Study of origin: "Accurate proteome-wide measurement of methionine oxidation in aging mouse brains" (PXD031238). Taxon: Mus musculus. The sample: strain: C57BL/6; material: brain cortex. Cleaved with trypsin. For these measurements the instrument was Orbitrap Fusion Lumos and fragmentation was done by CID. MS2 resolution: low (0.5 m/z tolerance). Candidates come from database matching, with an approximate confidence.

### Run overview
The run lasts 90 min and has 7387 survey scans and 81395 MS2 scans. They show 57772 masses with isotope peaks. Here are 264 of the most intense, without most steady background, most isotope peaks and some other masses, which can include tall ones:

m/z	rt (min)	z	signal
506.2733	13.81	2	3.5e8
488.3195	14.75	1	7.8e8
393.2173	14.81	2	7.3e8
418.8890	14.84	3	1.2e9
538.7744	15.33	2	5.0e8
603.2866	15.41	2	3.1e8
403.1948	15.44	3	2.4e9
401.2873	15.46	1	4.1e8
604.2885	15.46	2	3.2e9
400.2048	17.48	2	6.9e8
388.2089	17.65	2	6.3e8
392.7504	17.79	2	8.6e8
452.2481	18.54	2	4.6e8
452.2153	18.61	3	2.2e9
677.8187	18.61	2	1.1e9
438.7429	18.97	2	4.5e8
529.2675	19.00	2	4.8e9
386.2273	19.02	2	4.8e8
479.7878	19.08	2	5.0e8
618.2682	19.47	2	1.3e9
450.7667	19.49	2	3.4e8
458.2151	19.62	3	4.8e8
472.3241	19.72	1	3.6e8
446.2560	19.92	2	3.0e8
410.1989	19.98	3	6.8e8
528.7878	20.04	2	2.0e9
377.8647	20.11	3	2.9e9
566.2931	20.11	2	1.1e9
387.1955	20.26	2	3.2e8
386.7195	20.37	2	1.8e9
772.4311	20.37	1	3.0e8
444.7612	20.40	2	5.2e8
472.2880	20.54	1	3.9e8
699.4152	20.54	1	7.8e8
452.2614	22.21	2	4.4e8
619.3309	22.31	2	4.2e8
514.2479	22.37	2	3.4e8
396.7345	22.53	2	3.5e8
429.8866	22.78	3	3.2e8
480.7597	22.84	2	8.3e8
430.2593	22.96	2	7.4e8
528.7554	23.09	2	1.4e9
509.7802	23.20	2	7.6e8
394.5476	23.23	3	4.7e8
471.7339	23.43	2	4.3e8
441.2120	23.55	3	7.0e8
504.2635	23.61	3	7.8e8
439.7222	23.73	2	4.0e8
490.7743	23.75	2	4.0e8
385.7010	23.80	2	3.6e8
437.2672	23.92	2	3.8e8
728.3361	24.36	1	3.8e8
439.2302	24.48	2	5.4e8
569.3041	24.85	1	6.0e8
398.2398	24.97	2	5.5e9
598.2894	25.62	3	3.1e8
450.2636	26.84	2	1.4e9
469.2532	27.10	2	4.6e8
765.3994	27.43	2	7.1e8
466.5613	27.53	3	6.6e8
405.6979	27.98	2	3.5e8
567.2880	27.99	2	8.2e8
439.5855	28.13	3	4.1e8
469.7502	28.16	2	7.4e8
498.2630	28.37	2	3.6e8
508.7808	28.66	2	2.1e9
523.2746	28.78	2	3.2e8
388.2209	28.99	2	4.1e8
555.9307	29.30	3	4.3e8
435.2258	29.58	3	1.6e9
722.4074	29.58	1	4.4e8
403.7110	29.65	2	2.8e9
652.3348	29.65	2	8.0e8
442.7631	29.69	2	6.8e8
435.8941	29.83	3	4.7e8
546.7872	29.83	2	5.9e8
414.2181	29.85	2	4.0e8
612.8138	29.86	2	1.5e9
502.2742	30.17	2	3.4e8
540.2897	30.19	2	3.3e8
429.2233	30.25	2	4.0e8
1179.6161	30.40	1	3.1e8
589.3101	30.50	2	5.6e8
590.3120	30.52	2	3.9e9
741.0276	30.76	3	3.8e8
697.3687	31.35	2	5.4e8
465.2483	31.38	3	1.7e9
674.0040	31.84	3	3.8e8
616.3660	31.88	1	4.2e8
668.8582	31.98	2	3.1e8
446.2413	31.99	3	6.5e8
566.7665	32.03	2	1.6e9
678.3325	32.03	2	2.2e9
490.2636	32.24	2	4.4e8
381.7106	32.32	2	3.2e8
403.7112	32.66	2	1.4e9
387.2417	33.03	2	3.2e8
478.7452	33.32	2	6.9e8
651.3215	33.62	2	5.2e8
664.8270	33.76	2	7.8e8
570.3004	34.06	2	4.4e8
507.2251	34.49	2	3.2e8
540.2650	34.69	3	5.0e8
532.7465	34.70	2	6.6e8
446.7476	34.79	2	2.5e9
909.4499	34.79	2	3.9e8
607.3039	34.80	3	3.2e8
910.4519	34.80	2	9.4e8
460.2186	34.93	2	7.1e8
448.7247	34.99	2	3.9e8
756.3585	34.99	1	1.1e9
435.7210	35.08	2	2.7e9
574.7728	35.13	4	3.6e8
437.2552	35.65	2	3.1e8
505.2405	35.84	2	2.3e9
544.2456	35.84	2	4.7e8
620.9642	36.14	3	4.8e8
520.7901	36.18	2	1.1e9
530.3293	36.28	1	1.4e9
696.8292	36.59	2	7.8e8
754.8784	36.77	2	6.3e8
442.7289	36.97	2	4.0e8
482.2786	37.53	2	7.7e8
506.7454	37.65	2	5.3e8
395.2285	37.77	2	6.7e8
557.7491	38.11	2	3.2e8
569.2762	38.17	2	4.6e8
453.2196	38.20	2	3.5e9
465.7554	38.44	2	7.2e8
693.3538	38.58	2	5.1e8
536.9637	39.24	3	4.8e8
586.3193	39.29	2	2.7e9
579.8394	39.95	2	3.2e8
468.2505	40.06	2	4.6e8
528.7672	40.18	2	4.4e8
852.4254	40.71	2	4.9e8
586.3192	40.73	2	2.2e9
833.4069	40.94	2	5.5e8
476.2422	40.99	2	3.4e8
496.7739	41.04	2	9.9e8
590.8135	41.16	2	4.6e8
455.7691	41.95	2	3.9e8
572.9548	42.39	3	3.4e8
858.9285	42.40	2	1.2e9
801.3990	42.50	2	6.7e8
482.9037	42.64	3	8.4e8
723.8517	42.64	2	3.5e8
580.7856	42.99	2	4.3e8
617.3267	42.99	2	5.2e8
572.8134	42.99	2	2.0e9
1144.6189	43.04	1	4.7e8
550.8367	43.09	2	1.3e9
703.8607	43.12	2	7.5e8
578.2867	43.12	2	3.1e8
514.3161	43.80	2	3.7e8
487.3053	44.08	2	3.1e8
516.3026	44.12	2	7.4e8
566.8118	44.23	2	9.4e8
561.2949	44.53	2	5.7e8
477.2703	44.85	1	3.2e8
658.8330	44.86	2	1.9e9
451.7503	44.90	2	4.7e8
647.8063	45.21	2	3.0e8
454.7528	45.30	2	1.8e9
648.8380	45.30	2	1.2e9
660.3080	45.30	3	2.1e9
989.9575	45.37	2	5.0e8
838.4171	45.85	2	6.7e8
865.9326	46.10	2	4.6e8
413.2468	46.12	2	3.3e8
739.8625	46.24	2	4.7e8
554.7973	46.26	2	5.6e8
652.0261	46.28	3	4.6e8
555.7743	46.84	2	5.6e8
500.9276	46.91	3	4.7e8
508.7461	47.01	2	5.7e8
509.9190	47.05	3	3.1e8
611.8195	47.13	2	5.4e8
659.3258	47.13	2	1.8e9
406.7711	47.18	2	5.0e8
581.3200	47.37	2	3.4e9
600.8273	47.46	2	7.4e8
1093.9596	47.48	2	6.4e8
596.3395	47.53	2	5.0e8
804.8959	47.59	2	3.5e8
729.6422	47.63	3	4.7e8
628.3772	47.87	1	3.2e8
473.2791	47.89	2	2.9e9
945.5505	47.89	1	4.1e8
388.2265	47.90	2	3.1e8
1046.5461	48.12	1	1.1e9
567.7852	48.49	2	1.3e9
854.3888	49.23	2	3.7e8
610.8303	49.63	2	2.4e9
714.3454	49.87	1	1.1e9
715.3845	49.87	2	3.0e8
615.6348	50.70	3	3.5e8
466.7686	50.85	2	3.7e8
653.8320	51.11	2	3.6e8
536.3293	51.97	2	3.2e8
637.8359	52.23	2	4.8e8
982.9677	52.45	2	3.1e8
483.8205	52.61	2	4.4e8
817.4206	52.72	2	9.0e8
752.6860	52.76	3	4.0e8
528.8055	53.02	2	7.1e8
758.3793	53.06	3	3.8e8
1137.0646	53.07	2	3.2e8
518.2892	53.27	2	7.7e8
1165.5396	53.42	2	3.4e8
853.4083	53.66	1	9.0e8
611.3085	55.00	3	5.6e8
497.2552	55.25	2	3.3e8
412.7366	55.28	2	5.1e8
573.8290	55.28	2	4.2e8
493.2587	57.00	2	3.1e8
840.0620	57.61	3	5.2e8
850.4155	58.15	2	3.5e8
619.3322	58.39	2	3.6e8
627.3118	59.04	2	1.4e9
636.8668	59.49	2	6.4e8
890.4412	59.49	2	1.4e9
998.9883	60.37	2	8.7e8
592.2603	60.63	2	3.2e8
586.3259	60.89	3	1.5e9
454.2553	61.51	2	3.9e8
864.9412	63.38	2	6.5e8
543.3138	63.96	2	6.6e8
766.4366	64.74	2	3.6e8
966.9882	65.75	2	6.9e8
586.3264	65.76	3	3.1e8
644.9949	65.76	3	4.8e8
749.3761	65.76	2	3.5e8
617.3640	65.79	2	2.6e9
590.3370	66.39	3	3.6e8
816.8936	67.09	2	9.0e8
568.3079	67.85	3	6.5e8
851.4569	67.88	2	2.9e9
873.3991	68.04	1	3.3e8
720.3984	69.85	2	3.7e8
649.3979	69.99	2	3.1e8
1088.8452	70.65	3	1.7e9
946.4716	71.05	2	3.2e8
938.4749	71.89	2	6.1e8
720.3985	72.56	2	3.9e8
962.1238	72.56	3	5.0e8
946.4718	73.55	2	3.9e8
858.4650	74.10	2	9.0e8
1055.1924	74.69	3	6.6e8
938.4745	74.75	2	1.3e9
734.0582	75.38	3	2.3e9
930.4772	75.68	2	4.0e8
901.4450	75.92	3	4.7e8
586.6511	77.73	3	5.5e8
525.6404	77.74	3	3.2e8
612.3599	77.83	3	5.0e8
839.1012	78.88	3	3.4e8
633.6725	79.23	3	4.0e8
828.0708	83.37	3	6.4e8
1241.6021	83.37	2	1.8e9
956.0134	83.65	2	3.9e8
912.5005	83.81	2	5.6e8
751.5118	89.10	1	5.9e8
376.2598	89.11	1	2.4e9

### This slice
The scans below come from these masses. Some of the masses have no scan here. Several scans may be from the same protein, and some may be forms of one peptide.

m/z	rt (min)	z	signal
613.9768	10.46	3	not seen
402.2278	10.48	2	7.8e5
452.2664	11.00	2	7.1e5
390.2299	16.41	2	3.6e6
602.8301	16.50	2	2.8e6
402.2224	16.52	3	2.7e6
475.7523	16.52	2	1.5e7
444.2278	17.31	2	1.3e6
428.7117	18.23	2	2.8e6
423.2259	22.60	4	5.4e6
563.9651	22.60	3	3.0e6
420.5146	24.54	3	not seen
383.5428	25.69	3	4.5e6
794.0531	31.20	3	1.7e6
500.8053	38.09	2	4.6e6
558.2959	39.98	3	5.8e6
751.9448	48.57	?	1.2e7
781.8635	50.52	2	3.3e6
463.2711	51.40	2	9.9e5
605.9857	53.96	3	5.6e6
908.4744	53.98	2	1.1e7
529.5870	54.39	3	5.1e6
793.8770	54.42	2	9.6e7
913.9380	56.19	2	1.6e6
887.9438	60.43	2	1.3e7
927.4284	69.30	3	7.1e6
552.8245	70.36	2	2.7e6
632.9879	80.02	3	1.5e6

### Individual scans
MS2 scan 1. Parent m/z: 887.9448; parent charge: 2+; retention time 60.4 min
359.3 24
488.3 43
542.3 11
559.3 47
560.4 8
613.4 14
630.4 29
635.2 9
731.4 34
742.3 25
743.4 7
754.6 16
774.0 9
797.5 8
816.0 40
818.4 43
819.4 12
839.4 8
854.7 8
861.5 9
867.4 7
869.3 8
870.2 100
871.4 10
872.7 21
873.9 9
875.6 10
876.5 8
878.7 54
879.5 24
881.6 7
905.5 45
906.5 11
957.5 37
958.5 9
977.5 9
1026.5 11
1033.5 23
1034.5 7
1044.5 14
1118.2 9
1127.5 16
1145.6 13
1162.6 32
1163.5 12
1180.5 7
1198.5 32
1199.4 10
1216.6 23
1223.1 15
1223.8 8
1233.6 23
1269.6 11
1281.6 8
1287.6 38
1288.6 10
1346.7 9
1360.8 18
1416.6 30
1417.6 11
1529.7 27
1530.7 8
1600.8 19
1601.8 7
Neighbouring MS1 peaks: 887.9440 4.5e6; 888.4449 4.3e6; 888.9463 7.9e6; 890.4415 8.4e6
Explained peaks: 359.3 (y(3) +LAR); 488.3 (y(4) +E); 559.3 (y(5) +A); 630.4 (y(6) +A); 731.4 (y(7) +T); 818.4 (y(8) +S); 905.5 (y(9) +S); 1033.5 (y(10) +Q); 1162.6 (y(11) +E); 1233.6 (y(12) +A); 1346.7 (y(13) +L); 774.0 (y(15)²⁺ +AE); 613.4 (b(6)); 742.3 (b(7) +E); 957.5 (b(9) +QS); 1044.5 (b(10) +S); 1145.6 (b(11) +T); 1216.6 (b(12) +A); 1287.6 (b(13) +A); 1416.6 (b(14) +E); 1529.7 (b(15) +L); 1600.8 (b(16) +A); 1026.5 (b(10)-H2O); 1127.5 (b(11)-H2O); 1198.5 (b(12)-H2O); 1269.6 (b(13)-H2O); 542.3 (b(5) or y(5)-NH3); 878.7 (parent-H2O²⁺); 560.4 (y(5) 13C); 743.4 (b(7) 13C); 819.4 (y(8) 13C); 906.5 (y(9) 13C); 958.5 (b(9) 13C); 1034.5 (y(10) 13C); 1163.5 (y(11) 13C); 1199.4 (b(12)-H2O 13C); 1288.6 (b(13) 13C); 1417.6 (b(14) 13C); 1530.7 (b(15) 13C); 1601.8 (b(16) 13C)
Possible peptides:
1) DLAELAEQSSTAAELAR (very high)
Protein: MAGUK p55 subfamily member 2 (Mpp2, Q9WV34)

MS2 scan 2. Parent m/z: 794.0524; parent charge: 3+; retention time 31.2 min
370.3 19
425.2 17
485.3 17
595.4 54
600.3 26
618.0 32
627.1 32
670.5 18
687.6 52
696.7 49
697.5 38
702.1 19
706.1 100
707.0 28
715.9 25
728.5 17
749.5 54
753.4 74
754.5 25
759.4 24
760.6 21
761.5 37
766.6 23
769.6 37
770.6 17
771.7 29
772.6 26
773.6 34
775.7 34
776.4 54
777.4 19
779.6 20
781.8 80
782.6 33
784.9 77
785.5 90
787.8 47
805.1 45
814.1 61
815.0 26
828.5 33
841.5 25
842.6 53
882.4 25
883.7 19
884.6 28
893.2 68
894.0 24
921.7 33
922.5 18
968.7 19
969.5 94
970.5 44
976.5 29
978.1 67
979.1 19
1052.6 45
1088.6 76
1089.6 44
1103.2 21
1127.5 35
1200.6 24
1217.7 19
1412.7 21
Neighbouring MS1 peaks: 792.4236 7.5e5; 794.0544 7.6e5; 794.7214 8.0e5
Explained peaks: 600.3 (b(5)); 841.5 (b(7) +LQ); 969.5 (b(8) +Q); 485.3 (b(8)²⁺); 627.1 (b(11)²⁺ +PSV); 670.5 (b(12)²⁺ +S); 706.1 (b(13)²⁺ +A); 749.5 (b(14)²⁺ +S); 814.1 (b(15)²⁺ +E); 842.6 (b(16)²⁺ +G); 893.2 (b(17)²⁺ +T); 921.7 (b(18)²⁺ +G); 978.1 (b(19)²⁺ +L); 970.5 (b(8) 13C)
Possible peptides:
1) REEGQLQQPSVSASEGTGLM[+15.9949]TR with an M+3 precursor (very high)
Protein: HECT-type E3 ubiquitin transferase (Herc1, E9PZP8)

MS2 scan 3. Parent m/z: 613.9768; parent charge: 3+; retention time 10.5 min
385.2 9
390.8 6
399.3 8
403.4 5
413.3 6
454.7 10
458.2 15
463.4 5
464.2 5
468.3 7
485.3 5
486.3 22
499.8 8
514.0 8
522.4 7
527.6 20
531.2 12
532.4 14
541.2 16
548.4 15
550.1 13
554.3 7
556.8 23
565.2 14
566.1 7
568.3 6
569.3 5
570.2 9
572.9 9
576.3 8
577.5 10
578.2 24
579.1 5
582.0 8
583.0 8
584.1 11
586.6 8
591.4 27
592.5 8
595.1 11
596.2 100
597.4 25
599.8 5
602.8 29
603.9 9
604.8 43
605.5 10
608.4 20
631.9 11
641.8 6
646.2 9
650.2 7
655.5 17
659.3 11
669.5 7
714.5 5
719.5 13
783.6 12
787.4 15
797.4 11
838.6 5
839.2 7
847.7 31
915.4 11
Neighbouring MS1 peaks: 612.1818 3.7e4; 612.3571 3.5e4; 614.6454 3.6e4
Explained peaks: 531.2 (y(4)); 659.3 (y(5) +Q); 787.4 (y(6) +Q); 915.4 (y(7) +Q); 458.2 (y(7)²⁺); 522.4 (y(8)²⁺ +Q); 650.2 (y(10)²⁺ +QQ); 714.5 (y(11)²⁺ +Q); 413.3 (b(3) +RQQ); 541.2 (b(4) +Q); 797.4 (b(6) +QQ); 399.3 (b(6)²⁺); 463.4 (b(7)²⁺ +Q); 591.4 (b(9)²⁺ +QQ); 655.5 (b(10)²⁺ +Q); 719.5 (b(11)²⁺ +Q); 783.6 (b(12)²⁺ +Q); 847.7 (b(13)²⁺ +Q); 385.2 (a(3) or y(3)-H2O)
Possible peptides:
1) RQQQQQQQQQQQQK (very high)
Protein: DENN domain-containing protein 4B (Dennd4b, Q3U1Y4)

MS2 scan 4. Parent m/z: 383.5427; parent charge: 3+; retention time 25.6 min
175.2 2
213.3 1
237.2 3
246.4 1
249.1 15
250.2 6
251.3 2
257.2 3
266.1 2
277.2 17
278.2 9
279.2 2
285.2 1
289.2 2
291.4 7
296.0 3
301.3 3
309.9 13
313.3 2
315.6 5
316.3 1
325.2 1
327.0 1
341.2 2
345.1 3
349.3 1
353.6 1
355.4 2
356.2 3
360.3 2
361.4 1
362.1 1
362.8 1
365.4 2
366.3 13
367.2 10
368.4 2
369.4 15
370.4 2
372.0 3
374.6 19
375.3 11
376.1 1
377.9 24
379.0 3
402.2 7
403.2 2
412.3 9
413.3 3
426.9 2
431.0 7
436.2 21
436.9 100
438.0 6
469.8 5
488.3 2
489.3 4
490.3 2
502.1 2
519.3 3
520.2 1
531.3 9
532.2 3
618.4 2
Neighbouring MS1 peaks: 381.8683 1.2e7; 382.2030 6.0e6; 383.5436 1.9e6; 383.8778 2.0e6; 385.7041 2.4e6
Explained peaks: 289.2 (y(2) +NR); 531.3 (y(4) +EL); 519.3 (b(5)); 618.4 (b(6) +V); 309.9 (b(6)²⁺); 374.6 (b(7)²⁺ +E); 249.1 (b(2)-NH3); 377.9 (parent-H2O³⁺); 520.2 (b(5) 13C); 532.2 (y(4) 13C)
Possible peptides:
1) QHGPVVELNR (very high)
Protein: E3 ubiquitin-protein ligase HERC2 (Herc2, Q4U2R1)

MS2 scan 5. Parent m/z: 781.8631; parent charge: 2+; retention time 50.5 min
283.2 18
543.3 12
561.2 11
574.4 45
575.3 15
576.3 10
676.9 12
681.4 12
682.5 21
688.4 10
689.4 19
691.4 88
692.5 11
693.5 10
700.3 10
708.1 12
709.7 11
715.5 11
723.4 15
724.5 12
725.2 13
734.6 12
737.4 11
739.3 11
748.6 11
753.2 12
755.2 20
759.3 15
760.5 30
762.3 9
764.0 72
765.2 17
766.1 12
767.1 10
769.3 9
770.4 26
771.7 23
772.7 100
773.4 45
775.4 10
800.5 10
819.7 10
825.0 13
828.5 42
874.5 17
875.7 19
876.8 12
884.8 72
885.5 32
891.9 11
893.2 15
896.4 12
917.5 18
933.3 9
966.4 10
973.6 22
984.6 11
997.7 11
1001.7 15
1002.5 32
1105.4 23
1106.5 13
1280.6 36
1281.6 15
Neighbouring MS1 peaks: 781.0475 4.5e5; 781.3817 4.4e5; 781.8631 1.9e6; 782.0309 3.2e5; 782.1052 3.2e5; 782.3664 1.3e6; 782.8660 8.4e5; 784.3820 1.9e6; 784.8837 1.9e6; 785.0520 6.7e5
Explained peaks: 283.2 (y(2) +TY); 561.2 (y(4) +DY); 689.4 (y(5) +Q); 917.5 (y(7) +DL); 1105.4 (y(9) +ST); 874.5 (b(9)); 1002.5 (b(10) +Q); 1280.6 (b(12) +DY); 543.3 (y(4)-H2O); 984.6 (b(10)-H2O); 772.7 (parent-H2O²⁺); 1106.5 (y(9) 13C); 1281.6 (b(12) 13C)
Possible peptides:
1) IVSSASTDLQDYTY (moderate)
Protein: AP-2 complex subunit alpha-1 (Ap2a1, P17426), if the peptide is right

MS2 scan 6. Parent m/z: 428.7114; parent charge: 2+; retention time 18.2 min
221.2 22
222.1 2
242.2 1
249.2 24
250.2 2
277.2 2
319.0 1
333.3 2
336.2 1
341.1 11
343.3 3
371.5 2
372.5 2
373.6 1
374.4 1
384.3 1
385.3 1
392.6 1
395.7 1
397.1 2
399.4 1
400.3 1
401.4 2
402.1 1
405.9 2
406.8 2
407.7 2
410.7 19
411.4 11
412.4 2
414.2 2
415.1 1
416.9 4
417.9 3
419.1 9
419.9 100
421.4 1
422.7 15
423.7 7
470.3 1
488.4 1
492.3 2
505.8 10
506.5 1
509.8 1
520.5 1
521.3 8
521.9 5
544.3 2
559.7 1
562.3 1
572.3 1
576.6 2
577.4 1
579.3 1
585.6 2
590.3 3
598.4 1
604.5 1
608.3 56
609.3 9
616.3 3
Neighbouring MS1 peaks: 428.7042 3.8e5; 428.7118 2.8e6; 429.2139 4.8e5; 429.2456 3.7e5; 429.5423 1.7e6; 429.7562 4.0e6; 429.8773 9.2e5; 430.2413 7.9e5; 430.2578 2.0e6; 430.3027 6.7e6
Explained peaks: 521.3 (y(5)); 608.3 (y(6) +S); 249.2 (b(2) +TF); 590.3 (y(6)-H2O); 419.1 (b(4)-H2O); 221.2 (a(2)); 419.9 (parent-H2O²⁺); 609.3 (y(6) 13C)
Possible peptides:
1) TFSTSASR (high)
Protein: Sacsin (Sacs, Q9JLC8)

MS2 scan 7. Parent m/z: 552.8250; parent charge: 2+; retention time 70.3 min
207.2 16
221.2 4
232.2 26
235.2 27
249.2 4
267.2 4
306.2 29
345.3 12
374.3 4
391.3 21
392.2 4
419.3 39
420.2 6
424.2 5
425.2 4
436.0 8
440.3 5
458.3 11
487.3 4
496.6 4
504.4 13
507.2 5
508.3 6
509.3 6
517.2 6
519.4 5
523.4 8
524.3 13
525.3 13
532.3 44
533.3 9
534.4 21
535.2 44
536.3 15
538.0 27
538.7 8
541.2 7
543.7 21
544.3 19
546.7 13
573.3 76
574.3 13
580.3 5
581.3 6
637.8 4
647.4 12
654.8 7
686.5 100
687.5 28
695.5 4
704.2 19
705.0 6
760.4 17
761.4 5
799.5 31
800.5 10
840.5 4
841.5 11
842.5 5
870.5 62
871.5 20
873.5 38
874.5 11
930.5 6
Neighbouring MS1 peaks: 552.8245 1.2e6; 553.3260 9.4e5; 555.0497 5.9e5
Explained peaks: 232.2 (y(2) +GR); 345.3 (y(3) +L); 458.3 (y(4) +L); 573.3 (y(5) +D); 686.5 (y(6) +I); 799.5 (y(7) +L); 870.5 (y(8) +A); 235.2 (b(2) +YA); 306.2 (b(3) +A); 419.3 (b(4) +L); 532.3 (b(5) +I); 647.4 (b(6) +D); 760.4 (b(7) +L); 873.5 (b(8) +L); 930.5 (b(9) +G); 440.3 (y(4)-H2O); 207.2 (a(2)); 391.3 (a(4)); 504.4 (a(5)); 543.7 (parent-H2O²⁺); 420.2 (b(4) 13C); 533.3 (b(5) 13C); 574.3 (y(5) 13C); 687.5 (y(6) 13C); 761.4 (b(7) 13C); 800.5 (y(7) 13C); 871.5 (y(8) 13C); 874.5 (b(8) 13C)
Possible peptides:
1) YAALIDLLGR (very high)
Protein: Ryanodine receptor 2 (Ryr2, E9Q401) (or a close relative)

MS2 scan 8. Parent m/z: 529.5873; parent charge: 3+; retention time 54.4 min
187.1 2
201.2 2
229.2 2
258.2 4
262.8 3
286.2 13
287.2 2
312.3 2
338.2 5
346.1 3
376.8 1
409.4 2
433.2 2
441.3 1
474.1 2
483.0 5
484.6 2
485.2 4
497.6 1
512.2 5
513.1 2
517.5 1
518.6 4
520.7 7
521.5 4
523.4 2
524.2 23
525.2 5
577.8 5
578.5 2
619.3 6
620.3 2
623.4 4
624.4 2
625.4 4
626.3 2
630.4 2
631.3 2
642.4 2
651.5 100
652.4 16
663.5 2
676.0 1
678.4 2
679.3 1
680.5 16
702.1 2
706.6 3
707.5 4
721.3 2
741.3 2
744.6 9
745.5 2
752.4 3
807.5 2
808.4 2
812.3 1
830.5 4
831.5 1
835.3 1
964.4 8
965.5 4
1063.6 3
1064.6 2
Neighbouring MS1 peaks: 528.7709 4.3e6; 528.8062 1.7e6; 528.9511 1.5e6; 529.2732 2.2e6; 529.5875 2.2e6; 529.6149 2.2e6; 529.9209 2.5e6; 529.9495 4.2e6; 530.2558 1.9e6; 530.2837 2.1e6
Explained peaks: 338.2 (y(2) +YR); 524.2 (y(3) +W); 262.8 (y(3)²⁺); 623.4 (y(4) +V); 752.4 (y(5) +E); 619.3 (b(6)); 964.4 (b(9) +SEE); 483.0 (b(9)²⁺); 1063.6 (b(10) +V); 625.4 (b(11)²⁺ +W); 525.2 (y(3) 13C); 620.3 (b(6) 13C); 624.4 (y(4) 13C); 965.5 (b(9) 13C); 1064.6 (b(10) 13C)
Possible peptides:
1) IAGDYVSEEVWYR (very high)
Protein: AP-2 complex subunit alpha-1 (Ap2a1, P17426) (or a close relative)

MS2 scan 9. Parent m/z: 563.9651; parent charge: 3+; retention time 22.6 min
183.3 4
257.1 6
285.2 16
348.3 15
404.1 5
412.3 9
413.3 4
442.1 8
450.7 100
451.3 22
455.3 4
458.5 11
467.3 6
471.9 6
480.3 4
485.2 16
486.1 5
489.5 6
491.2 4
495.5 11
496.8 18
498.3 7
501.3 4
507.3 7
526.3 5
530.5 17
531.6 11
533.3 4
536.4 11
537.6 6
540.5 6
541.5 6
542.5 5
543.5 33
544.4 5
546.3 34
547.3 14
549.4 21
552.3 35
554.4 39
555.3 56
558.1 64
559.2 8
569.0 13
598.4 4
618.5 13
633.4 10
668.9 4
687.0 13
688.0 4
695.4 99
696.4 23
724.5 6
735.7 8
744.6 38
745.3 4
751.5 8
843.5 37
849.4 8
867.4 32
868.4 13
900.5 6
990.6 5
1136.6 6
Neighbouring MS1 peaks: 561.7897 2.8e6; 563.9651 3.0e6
Explained peaks: 485.2 (y(5)); 598.4 (y(6) +L); 695.4 (y(7) +P); 348.3 (y(7)²⁺); 412.3 (y(8)²⁺ +K); 1136.6 (y(11) +PSE); 569.0 (y(11)²⁺); 618.5 (y(12)²⁺ +V); 744.6 (y(14)²⁺ +DH); 496.8 (y(14)³⁺); 530.5 (y(15)³⁺ +T); 455.3 (b(4)); 554.4 (b(5) +V); 867.4 (b(8) +PSE); 498.3 (b(9)²⁺ +K); 467.3 (y(5)-H2O); 536.4 (b(5)-H2O); 633.4 (b(6)-H2O); 849.4 (b(8)-H2O); 558.1 (parent-H2O³⁺); 486.1 (y(5) 13C); 696.4 (y(7) 13C); 868.4 (b(8) 13C)
Possible peptides:
1) TTDHVPSEKPLPSGPK (very high)
Protein: TBC domain-containing protein kinase-like protein (Tbck, Q8BM85)

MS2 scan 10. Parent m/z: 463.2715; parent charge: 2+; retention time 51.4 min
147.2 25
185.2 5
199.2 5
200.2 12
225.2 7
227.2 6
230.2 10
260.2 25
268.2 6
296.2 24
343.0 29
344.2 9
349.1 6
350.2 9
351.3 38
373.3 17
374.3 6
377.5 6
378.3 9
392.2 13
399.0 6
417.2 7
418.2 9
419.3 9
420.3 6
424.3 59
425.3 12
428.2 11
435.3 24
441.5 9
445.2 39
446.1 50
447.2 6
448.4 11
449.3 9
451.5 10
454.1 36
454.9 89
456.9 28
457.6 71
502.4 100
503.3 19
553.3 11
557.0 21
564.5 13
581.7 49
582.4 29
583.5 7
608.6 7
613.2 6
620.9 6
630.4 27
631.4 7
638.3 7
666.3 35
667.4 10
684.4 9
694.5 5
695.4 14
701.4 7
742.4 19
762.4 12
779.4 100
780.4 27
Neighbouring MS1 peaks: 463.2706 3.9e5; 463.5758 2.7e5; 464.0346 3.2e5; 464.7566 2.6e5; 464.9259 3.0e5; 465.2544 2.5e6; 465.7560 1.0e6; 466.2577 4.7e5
Explained peaks: 147.2 (y(1) +K); 260.2 (y(2) +I); 373.3 (y(3) +I); 502.4 (y(4) +E); 630.4 (y(5) +Q); 701.4 (y(6) +A); 351.3 (y(6)²⁺); 225.2 (b(2) +[-17.0265]-QI); 296.2 (b(3) +A); 424.3 (b(4) +Q); 553.3 (b(5) +E); 666.3 (b(6) +I); 779.4 (b(7) +I); 762.4 (b(7)-NH3); 268.2 (a(3)); 454.1 (parent-H2O²⁺); 374.3 (y(3) 13C); 425.3 (b(4) 13C); 503.3 (y(4) 13C); 631.4 (y(5) 13C); 667.4 (b(6) 13C); 780.4 (b(7) 13C)
Possible peptides:
1) [-17.0265]-QIAQEIIK (very high)
Protein: Kinase suppressor of Ras 1 (Ksr1, Q61097)

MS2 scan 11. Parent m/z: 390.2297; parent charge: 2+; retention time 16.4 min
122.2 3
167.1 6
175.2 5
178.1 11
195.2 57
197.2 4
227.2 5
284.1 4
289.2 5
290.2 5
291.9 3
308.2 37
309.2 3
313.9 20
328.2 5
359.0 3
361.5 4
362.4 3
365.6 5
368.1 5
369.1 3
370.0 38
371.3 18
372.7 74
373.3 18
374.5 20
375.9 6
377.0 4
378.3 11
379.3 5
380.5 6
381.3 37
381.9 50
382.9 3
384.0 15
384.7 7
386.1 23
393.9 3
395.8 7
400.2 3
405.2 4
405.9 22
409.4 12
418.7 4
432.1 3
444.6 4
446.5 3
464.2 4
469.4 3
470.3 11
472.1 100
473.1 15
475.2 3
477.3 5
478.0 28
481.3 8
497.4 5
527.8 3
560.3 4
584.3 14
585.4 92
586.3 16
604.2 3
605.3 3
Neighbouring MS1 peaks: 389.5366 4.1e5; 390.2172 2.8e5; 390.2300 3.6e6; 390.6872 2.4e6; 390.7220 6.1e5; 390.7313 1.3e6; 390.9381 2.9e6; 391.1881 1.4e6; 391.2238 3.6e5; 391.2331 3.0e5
Explained peaks: 175.2 (y(1) +R); 371.3 (y(3) +PV); 472.1 (y(4) +T); 585.4 (y(5) +I); 195.2 (b(2) +GH); 308.2 (b(3) +I); 409.4 (b(4) +T); 605.3 (b(6) +PV); 290.2 (b(3)-H2O); 167.1 (a(2)); 381.3 (parent-H2O²⁺); 473.1 (y(4) 13C); 586.3 (y(5) 13C)
Possible peptides:
1) GHITPVR (high)
Protein: HECT-type E3 ubiquitin transferase (Herc1, E9PZP8)

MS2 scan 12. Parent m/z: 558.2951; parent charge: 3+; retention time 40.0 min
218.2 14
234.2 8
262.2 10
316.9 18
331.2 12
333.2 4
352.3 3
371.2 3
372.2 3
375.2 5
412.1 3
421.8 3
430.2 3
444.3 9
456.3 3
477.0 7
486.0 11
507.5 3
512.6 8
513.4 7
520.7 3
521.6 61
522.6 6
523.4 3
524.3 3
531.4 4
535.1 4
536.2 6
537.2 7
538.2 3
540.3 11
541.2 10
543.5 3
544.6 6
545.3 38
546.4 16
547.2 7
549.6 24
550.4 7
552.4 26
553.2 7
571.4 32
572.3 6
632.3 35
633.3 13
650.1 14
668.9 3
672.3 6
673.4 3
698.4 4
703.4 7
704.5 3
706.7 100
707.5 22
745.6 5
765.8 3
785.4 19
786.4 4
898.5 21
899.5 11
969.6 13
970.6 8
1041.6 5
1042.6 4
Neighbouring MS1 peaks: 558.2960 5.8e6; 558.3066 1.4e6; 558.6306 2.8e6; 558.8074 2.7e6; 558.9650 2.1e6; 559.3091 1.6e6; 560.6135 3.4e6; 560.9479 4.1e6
Explained peaks: 535.1 (y(5)); 632.3 (y(6) +P); 316.9 (y(6)²⁺); 703.4 (y(7) +A); 352.3 (y(7)²⁺); 571.4 (y(11)²⁺); 650.1 (y(12)²⁺ +R); 375.2 (b(3) +NFL); 531.4 (b(4) +R); 421.8 (b(7)²⁺ +PLT); 486.0 (b(8)²⁺ +Q); 1041.6 (b(9) +A); 521.6 (b(9)²⁺); 430.2 (y(4)-H2O); 234.2 (a(2)); 262.2 (y(2) or b(2)); 706.7 (y(13)²⁺ or b(13)²⁺); 552.4 (parent-H2O³⁺); 633.3 (y(6) 13C); 704.5 (y(7) 13C); 1042.6 (b(9) 13C)
Possible peptides:
1) NFLRPLTQAPSEGSR (very high)
Protein: DENN domain-containing protein 4B (Dennd4b, Q3U1Y4)

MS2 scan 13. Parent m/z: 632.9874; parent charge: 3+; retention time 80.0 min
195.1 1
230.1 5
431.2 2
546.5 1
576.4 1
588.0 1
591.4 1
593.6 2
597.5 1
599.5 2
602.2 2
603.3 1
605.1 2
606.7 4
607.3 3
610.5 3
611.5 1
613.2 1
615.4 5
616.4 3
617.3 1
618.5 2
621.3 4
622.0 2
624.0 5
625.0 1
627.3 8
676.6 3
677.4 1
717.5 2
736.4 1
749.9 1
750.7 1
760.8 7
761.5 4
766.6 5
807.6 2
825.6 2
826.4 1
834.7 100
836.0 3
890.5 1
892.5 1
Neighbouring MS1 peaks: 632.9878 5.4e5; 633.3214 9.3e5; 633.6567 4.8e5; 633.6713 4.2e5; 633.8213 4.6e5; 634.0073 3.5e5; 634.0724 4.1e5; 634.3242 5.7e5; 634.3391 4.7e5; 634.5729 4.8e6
Explained peaks: 431.2 (y(3) +HFK); 602.2 (y(5) +GN); 610.5 (y(10)²⁺); 717.5 (y(12)²⁺ +DV); 760.8 (y(13)²⁺ +S); 834.7 (y(14)²⁺ +F); 599.5 (y(15)³⁺ +Q); 230.1 (b(2) +TQ)
Possible peptides:
1) TQFSDVLDLYLGNHFK (high)
Protein: Sacsin (Sacs, Q9JLC8)

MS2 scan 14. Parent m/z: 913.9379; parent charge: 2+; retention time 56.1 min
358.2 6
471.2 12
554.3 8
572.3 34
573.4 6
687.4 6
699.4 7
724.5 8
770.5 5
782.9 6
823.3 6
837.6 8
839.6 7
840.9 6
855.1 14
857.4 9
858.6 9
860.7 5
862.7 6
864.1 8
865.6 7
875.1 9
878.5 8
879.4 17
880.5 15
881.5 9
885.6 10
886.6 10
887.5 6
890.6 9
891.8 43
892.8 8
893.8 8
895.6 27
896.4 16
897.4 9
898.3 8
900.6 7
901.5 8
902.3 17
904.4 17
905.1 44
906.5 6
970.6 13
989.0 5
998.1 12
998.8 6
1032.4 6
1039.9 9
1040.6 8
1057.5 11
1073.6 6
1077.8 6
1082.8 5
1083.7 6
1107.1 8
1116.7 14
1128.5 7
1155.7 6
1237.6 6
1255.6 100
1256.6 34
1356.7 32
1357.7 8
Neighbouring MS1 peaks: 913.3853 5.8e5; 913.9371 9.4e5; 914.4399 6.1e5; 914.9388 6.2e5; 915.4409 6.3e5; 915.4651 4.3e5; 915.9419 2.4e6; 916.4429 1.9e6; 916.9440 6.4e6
Explained peaks: 699.4 (y(7)); 970.6 (y(10) +GTL); 1057.5 (y(11) +S); 1255.6 (y(13) +PT); 1356.7 (y(14) +T); 358.2 (b(3) +DLE); 471.2 (b(4) +L); 572.3 (b(5) +T); 770.5 (b(7) +PT); 857.4 (b(8) +S); 1128.5 (b(11) +GTL); 1237.6 (y(13)-H2O); 554.3 (b(5)-H2O); 905.1 (parent-H2O²⁺); 573.4 (b(5) 13C); 1256.6 (y(13) 13C); 1357.7 (y(14) 13C)
Possible peptides:
1) DLELTPTSGTLC[+47.9847]GSLSGK (very low)
Protein: MAGUK p55 subfamily member 2 (Mpp2, Q9WV34), if the peptide is right

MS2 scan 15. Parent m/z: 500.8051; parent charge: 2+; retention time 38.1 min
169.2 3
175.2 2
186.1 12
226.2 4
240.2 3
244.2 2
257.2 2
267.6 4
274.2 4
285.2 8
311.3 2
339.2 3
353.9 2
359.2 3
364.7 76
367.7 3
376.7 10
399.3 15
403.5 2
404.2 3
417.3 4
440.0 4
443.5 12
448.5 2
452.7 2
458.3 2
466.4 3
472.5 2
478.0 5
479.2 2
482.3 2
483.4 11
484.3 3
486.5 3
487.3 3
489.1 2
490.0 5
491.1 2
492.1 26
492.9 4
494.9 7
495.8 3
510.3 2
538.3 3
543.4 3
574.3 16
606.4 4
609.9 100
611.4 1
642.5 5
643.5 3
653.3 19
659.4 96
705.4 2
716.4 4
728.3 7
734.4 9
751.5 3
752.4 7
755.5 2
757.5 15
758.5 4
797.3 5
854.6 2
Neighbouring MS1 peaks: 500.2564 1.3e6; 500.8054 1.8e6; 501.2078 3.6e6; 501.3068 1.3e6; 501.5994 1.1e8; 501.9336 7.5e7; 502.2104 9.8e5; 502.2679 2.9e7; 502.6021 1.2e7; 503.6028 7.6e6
Explained peaks: 757.5 (y(7)); 443.5 (y(8)²⁺ +K); 226.2 (b(2)-H2O); 492.1 (parent-H2O²⁺); 758.5 (y(7) 13C)
Possible peptides:
1) DKDVLAIVK (high)
Protein: Serine/threonine-protein phosphatase 4 regulatory subunit 4 (Ppp4r4, Q8C0Y0)

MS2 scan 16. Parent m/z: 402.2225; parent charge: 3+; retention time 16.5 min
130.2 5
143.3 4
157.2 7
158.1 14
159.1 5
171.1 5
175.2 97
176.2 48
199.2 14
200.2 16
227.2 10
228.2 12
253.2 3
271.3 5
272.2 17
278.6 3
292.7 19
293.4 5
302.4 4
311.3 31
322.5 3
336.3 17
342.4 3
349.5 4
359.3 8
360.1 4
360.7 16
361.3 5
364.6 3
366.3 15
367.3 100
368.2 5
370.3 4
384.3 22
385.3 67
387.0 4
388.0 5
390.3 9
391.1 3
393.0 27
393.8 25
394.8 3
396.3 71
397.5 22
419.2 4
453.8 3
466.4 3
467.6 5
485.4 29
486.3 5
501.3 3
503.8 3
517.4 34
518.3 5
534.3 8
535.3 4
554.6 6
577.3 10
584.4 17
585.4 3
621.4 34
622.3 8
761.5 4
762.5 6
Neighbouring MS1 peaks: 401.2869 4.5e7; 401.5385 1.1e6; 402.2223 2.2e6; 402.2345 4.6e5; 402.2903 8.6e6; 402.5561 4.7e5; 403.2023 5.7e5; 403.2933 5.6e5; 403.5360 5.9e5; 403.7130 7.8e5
Explained peaks: 419.2 (y(4)); 534.3 (y(5) +D); 621.4 (y(6) +S); 311.3 (y(6)²⁺); 360.7 (y(7)²⁺ +V); 228.2 (b(2) +KV); 485.4 (b(5) +TGV); 584.4 (b(6) +V); 292.7 (b(6)²⁺); 336.3 (b(7)²⁺ +S); 393.8 (b(8)²⁺ +D); 501.3 (b(10)²⁺ +SQ); 200.2 (a(2)); 396.3 (parent-H2O³⁺); 486.3 (b(5) 13C); 535.3 (y(5) 13C); 585.4 (b(6) 13C); 622.3 (y(6) 13C)
Possible peptides:
1) KVTGVVSDSQGK (high)
Protein: Oxysterol-binding protein 2 (Osbp2, Q5QNQ6)

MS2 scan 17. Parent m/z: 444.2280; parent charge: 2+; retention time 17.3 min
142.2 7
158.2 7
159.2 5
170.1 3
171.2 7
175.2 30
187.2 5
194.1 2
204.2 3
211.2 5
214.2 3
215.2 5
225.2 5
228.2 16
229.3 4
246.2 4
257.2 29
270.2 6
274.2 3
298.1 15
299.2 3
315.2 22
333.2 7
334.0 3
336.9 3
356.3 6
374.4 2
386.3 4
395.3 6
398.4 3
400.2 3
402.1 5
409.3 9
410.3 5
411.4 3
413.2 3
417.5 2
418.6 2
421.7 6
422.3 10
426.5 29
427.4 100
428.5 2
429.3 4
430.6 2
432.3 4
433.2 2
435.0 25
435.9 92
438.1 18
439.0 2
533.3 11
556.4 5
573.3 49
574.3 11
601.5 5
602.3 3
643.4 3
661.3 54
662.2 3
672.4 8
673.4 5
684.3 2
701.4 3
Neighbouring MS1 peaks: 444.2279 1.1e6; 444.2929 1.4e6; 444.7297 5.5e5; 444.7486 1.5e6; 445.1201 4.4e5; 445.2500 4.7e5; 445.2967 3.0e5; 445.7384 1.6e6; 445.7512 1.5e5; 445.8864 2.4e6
Explained peaks: 175.2 (y(1) +R); 246.2 (y(2) +A); 374.4 (y(3) +Q); 573.3 (y(5) +QA); 701.4 (y(6) +Q); 315.2 (b(2) +WQ); 158.2 (y(1)-NH3); 228.2 (y(2)-H2O); 356.3 (y(3)-H2O); 556.4 (y(5)-NH3); 298.1 (b(2)-NH3); 435.0 (parent-H2O²⁺); 574.3 (y(5) 13C)
Possible peptides:
1) WQQAQAR (very high)
Protein: MKIAA4127 protein (Bltp3a, Q570Z6)

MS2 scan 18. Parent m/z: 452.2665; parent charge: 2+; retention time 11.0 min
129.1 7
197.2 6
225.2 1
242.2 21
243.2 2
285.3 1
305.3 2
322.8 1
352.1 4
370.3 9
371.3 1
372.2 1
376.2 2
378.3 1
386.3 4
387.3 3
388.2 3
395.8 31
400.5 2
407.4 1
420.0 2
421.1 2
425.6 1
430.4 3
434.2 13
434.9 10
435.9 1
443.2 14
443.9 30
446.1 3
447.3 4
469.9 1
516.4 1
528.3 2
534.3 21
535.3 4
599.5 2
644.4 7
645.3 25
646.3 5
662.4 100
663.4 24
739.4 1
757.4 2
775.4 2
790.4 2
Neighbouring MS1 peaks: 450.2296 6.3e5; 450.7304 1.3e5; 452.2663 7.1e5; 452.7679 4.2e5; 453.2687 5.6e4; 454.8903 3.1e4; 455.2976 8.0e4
Explained peaks: 305.3 (y(3) +GTK); 376.2 (y(4) +A); 447.3 (y(5) +A); 534.3 (y(6) +S); 662.4 (y(7) +Q); 790.4 (y(8) +K); 395.8 (y(8)²⁺); 242.2 (b(2) +IK); 370.3 (b(3) +Q); 757.4 (b(8)); 129.1 (y(1)-H2O); 430.4 (y(5)-NH3); 644.4 (y(7)-H2O); 645.3 (y(7)-NH3); 443.2 (parent-H2O²⁺); 371.3 (b(3) 13C); 535.3 (y(6) 13C); 646.3 (y(7)-NH3 13C); 663.4 (y(7) 13C)
Possible peptides:
1) IKQSAAGTK (very high)
Protein: ATP-dependent 6-phosphofructokinase, muscle type (Pfkm, P47857)

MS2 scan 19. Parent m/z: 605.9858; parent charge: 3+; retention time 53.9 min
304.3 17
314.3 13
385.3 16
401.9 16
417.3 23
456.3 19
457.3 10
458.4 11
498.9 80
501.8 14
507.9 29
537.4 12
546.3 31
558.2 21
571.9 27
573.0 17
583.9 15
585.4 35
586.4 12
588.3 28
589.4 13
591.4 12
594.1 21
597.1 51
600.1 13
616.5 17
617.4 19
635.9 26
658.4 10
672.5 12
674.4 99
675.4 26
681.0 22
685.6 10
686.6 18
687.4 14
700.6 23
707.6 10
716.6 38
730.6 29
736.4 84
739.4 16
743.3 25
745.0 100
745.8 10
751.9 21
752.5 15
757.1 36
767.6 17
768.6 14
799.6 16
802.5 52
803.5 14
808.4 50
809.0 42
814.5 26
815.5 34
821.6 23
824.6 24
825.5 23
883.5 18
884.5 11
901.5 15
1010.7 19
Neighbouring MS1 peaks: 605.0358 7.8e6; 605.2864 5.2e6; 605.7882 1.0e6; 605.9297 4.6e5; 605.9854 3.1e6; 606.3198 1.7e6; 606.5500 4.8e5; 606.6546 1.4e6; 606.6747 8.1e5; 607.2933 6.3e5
Explained peaks: 304.3 (y(2) +ER); 417.3 (y(3) +L); 546.3 (y(4) +E); 617.4 (y(5) +A); 674.4 (y(6) +G); 802.5 (y(7) +Q); 401.9 (y(7)²⁺); 501.8 (y(9)²⁺ +SL); 537.4 (y(10)²⁺ +A); 616.5 (y(12)²⁺ +SA); 681.0 (y(13)²⁺ +E); 716.6 (y(14)²⁺ +A); 751.9 (y(15)²⁺ +A); 808.4 (y(16)²⁺ +L); 314.3 (b(3) +SLL); 385.3 (b(4) +A); 456.3 (b(5) +A); 585.4 (b(6) +E); 814.5 (b(9) +SAA); 901.5 (b(10) +S); 507.9 (b(11)²⁺ +L); 571.9 (b(12)²⁺ +Q); 635.9 (b(14)²⁺ +GA); 700.6 (b(15)²⁺ +E); 757.1 (b(16)²⁺ +L); 821.6 (b(17)²⁺ +E); 883.5 (b(10)-H2O); 498.9 (b(11)-H2O²⁺); 586.4 (b(6) 13C); 675.4 (y(6) 13C); 803.5 (y(7) 13C); 884.5 (b(10)-H2O 13C)
Possible peptides:
1) SLLAAESAASLQGAELER (very high)
Protein: Proton myo-inositol cotransporter (Slc2a13, Q3UHK1)

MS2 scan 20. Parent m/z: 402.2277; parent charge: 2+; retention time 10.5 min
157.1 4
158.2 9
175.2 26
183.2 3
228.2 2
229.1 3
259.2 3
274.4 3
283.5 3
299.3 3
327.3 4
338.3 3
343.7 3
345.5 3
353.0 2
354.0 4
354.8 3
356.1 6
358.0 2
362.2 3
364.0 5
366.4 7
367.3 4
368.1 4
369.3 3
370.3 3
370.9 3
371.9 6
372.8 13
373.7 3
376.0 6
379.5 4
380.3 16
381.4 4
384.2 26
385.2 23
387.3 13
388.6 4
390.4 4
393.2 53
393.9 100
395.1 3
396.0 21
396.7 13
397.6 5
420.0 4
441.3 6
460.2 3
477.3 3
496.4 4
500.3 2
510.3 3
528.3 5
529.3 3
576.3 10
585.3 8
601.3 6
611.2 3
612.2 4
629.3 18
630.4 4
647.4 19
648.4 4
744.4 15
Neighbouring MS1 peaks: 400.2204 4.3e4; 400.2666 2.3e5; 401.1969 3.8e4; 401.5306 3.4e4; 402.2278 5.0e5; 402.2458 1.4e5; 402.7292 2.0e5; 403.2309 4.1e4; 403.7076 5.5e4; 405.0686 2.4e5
Explained peaks: 175.2 (y(1) +R); 477.3 (y(4) +NST); 576.3 (y(5) +V); 647.4 (y(6) +A); 228.2 (b(2) +RA); 327.3 (b(3) +V); 441.3 (b(4) +N); 528.3 (b(5) +S); 629.3 (b(6) +T); 157.1 (y(1)-H2O); 158.2 (y(1)-NH3); 460.2 (y(4)-NH3); 510.3 (b(5)-H2O); 393.2 (parent-H2O²⁺); 648.4 (y(6) 13C)
Possible peptides:
1) RAVNSTR (very high)
Protein: Heterochromatin protein 1-binding protein 3 (Hp1bp3, Q3TEA8)

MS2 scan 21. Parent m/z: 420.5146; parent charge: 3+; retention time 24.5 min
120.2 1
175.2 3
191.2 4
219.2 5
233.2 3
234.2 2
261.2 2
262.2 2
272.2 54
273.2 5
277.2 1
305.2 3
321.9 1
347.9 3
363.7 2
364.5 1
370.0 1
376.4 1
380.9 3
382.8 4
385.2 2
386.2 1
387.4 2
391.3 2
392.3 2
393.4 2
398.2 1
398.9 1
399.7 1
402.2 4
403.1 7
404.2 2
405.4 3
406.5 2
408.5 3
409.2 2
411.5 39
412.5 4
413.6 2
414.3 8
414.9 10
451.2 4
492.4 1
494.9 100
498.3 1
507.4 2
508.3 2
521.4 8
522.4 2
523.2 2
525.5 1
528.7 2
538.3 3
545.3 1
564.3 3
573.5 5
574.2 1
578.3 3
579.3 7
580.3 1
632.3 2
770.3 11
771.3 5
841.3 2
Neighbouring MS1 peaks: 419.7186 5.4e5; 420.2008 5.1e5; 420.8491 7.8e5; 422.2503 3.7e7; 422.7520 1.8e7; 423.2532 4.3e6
Explained peaks: none made
Possible peptides: unassigned

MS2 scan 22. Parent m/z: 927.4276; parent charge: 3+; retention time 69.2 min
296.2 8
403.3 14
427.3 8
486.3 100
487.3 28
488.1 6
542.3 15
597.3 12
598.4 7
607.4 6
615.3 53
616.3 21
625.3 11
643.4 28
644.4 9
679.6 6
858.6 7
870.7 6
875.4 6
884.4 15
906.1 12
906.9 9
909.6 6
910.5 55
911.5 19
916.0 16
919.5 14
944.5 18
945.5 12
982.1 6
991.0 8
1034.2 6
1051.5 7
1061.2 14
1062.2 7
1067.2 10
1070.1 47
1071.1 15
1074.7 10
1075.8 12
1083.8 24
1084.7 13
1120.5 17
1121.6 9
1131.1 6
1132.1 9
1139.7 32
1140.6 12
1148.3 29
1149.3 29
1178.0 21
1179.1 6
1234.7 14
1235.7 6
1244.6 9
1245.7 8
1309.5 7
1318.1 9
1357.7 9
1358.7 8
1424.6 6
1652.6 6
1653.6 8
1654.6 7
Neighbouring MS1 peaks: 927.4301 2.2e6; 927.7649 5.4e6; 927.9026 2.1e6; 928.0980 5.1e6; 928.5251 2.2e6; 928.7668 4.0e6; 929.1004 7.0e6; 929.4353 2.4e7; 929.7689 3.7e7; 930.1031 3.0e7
Explained peaks: 486.3 (y(4)); 615.3 (y(5) +E); 1309.5 (y(10)); 1120.5 (y(19)²⁺); 1178.0 (y(20)²⁺ +D); 427.3 (b(4)); 542.3 (b(5) +D); 643.4 (b(6) +T); 944.5 (b(9) +PGF); 1244.6 (b(12) +GDQ); 1357.7 (b(13) +I); 679.6 (b(13)²⁺); 1083.8 (b(19)²⁺); 1148.3 (b(20)²⁺ +E); 597.3 (y(5)-H2O); 296.2 (b(3)-H2O); 625.3 (b(6)-H2O); 906.1 (b(17)-H2O²⁺); 1074.7 (b(19)-H2O²⁺); 487.3 (y(4) 13C); 616.3 (y(5) 13C); 644.4 (b(6) 13C); 945.5 (b(9) 13C); 1245.7 (b(12) 13C); 1358.7 (b(13) 13C)
Possible peptides:
1) LTVIDTPGFGDQINNENC[+47.9847]WEPIEK (very low)
Protein: Neuronal-specific septin-3 (Septin3, Q9Z1S5), if the peptide is right

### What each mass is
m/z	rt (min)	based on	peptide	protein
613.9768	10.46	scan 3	RQQQQQQQQQQQQK	Dennd4b
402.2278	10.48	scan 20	RAVNSTR	Hp1bp3
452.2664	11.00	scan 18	IKQSAAGTK	Pfkm
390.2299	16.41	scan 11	GHITPVR	Herc1
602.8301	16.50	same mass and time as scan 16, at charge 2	KVTGVVSDSQGK	Osbp2
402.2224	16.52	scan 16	KVTGVVSDSQGK	Osbp2
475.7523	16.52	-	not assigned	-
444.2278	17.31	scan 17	WQQAQAR	Bltp3a
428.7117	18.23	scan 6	TFSTSASR	Sacs
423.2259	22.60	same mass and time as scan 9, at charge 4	TTDHVPSEKPLPSGPK	Tbck
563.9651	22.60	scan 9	TTDHVPSEKPLPSGPK	Tbck
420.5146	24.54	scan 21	not assigned	-
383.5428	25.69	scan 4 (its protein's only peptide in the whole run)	QHGPVVELNR	Herc2 (rests on one peptide)
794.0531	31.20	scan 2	REEGQLQQPSVSASEGTGLM[+15.9949]TR with an M+3 precursor	Herc1
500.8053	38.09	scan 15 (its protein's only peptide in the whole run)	DKDVLAIVK	Ppp4r4 (rests on one peptide)
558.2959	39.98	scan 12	NFLRPLTQAPSEGSR	Dennd4b
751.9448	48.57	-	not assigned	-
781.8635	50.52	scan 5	IVSSASTDLQDYTY (uncertain)	Ap2a1, if the peptide is right
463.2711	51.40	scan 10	[-17.0265]-QIAQEIIK	Ksr1
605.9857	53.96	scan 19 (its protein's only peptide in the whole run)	SLLAAESAASLQGAELER	Slc2a13 (rests on one peptide)
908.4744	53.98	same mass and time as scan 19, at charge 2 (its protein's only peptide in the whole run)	SLLAAESAASLQGAELER	Slc2a13 (rests on one peptide)
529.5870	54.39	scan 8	IAGDYVSEEVWYR	Ap2a1 (or a close relative)
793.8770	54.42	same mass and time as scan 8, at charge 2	IAGDYVSEEVWYR	Ap2a1 (or a close relative)
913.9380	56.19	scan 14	DLELTPTSGTLC[+47.9847]GSLSGK (only a guess)	Mpp2, if the peptide is right
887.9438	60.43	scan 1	DLAELAEQSSTAAELAR	Mpp2
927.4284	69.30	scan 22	LTVIDTPGFGDQINNENC[+47.9847]WEPIEK (only a guess)	Septin3, if the peptide is right
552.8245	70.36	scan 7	YAALIDLLGR	Ryr2 (or a close relative)
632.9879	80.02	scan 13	TQFSDVLDLYLGNHFK	Sacs

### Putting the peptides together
- Scans 2 and 11: 2 peptides of HECT-type E3 ubiquitin transferase (Herc1, E9PZP8). These scans cover residues 1467-1488 and 3743-3749 of its 4859 residues.
- Scans 3 and 12: 2 peptides of DENN domain-containing protein 4B (Dennd4b, Q3U1Y4). These scans cover residues 583-597 and 895-908 of its 1499 residues.
- Scans 6 and 13: 2 peptides of Sacsin (Sacs, Q9JLC8). These scans cover residues 2678-2693 and 4382-4389 of its 4582 residues.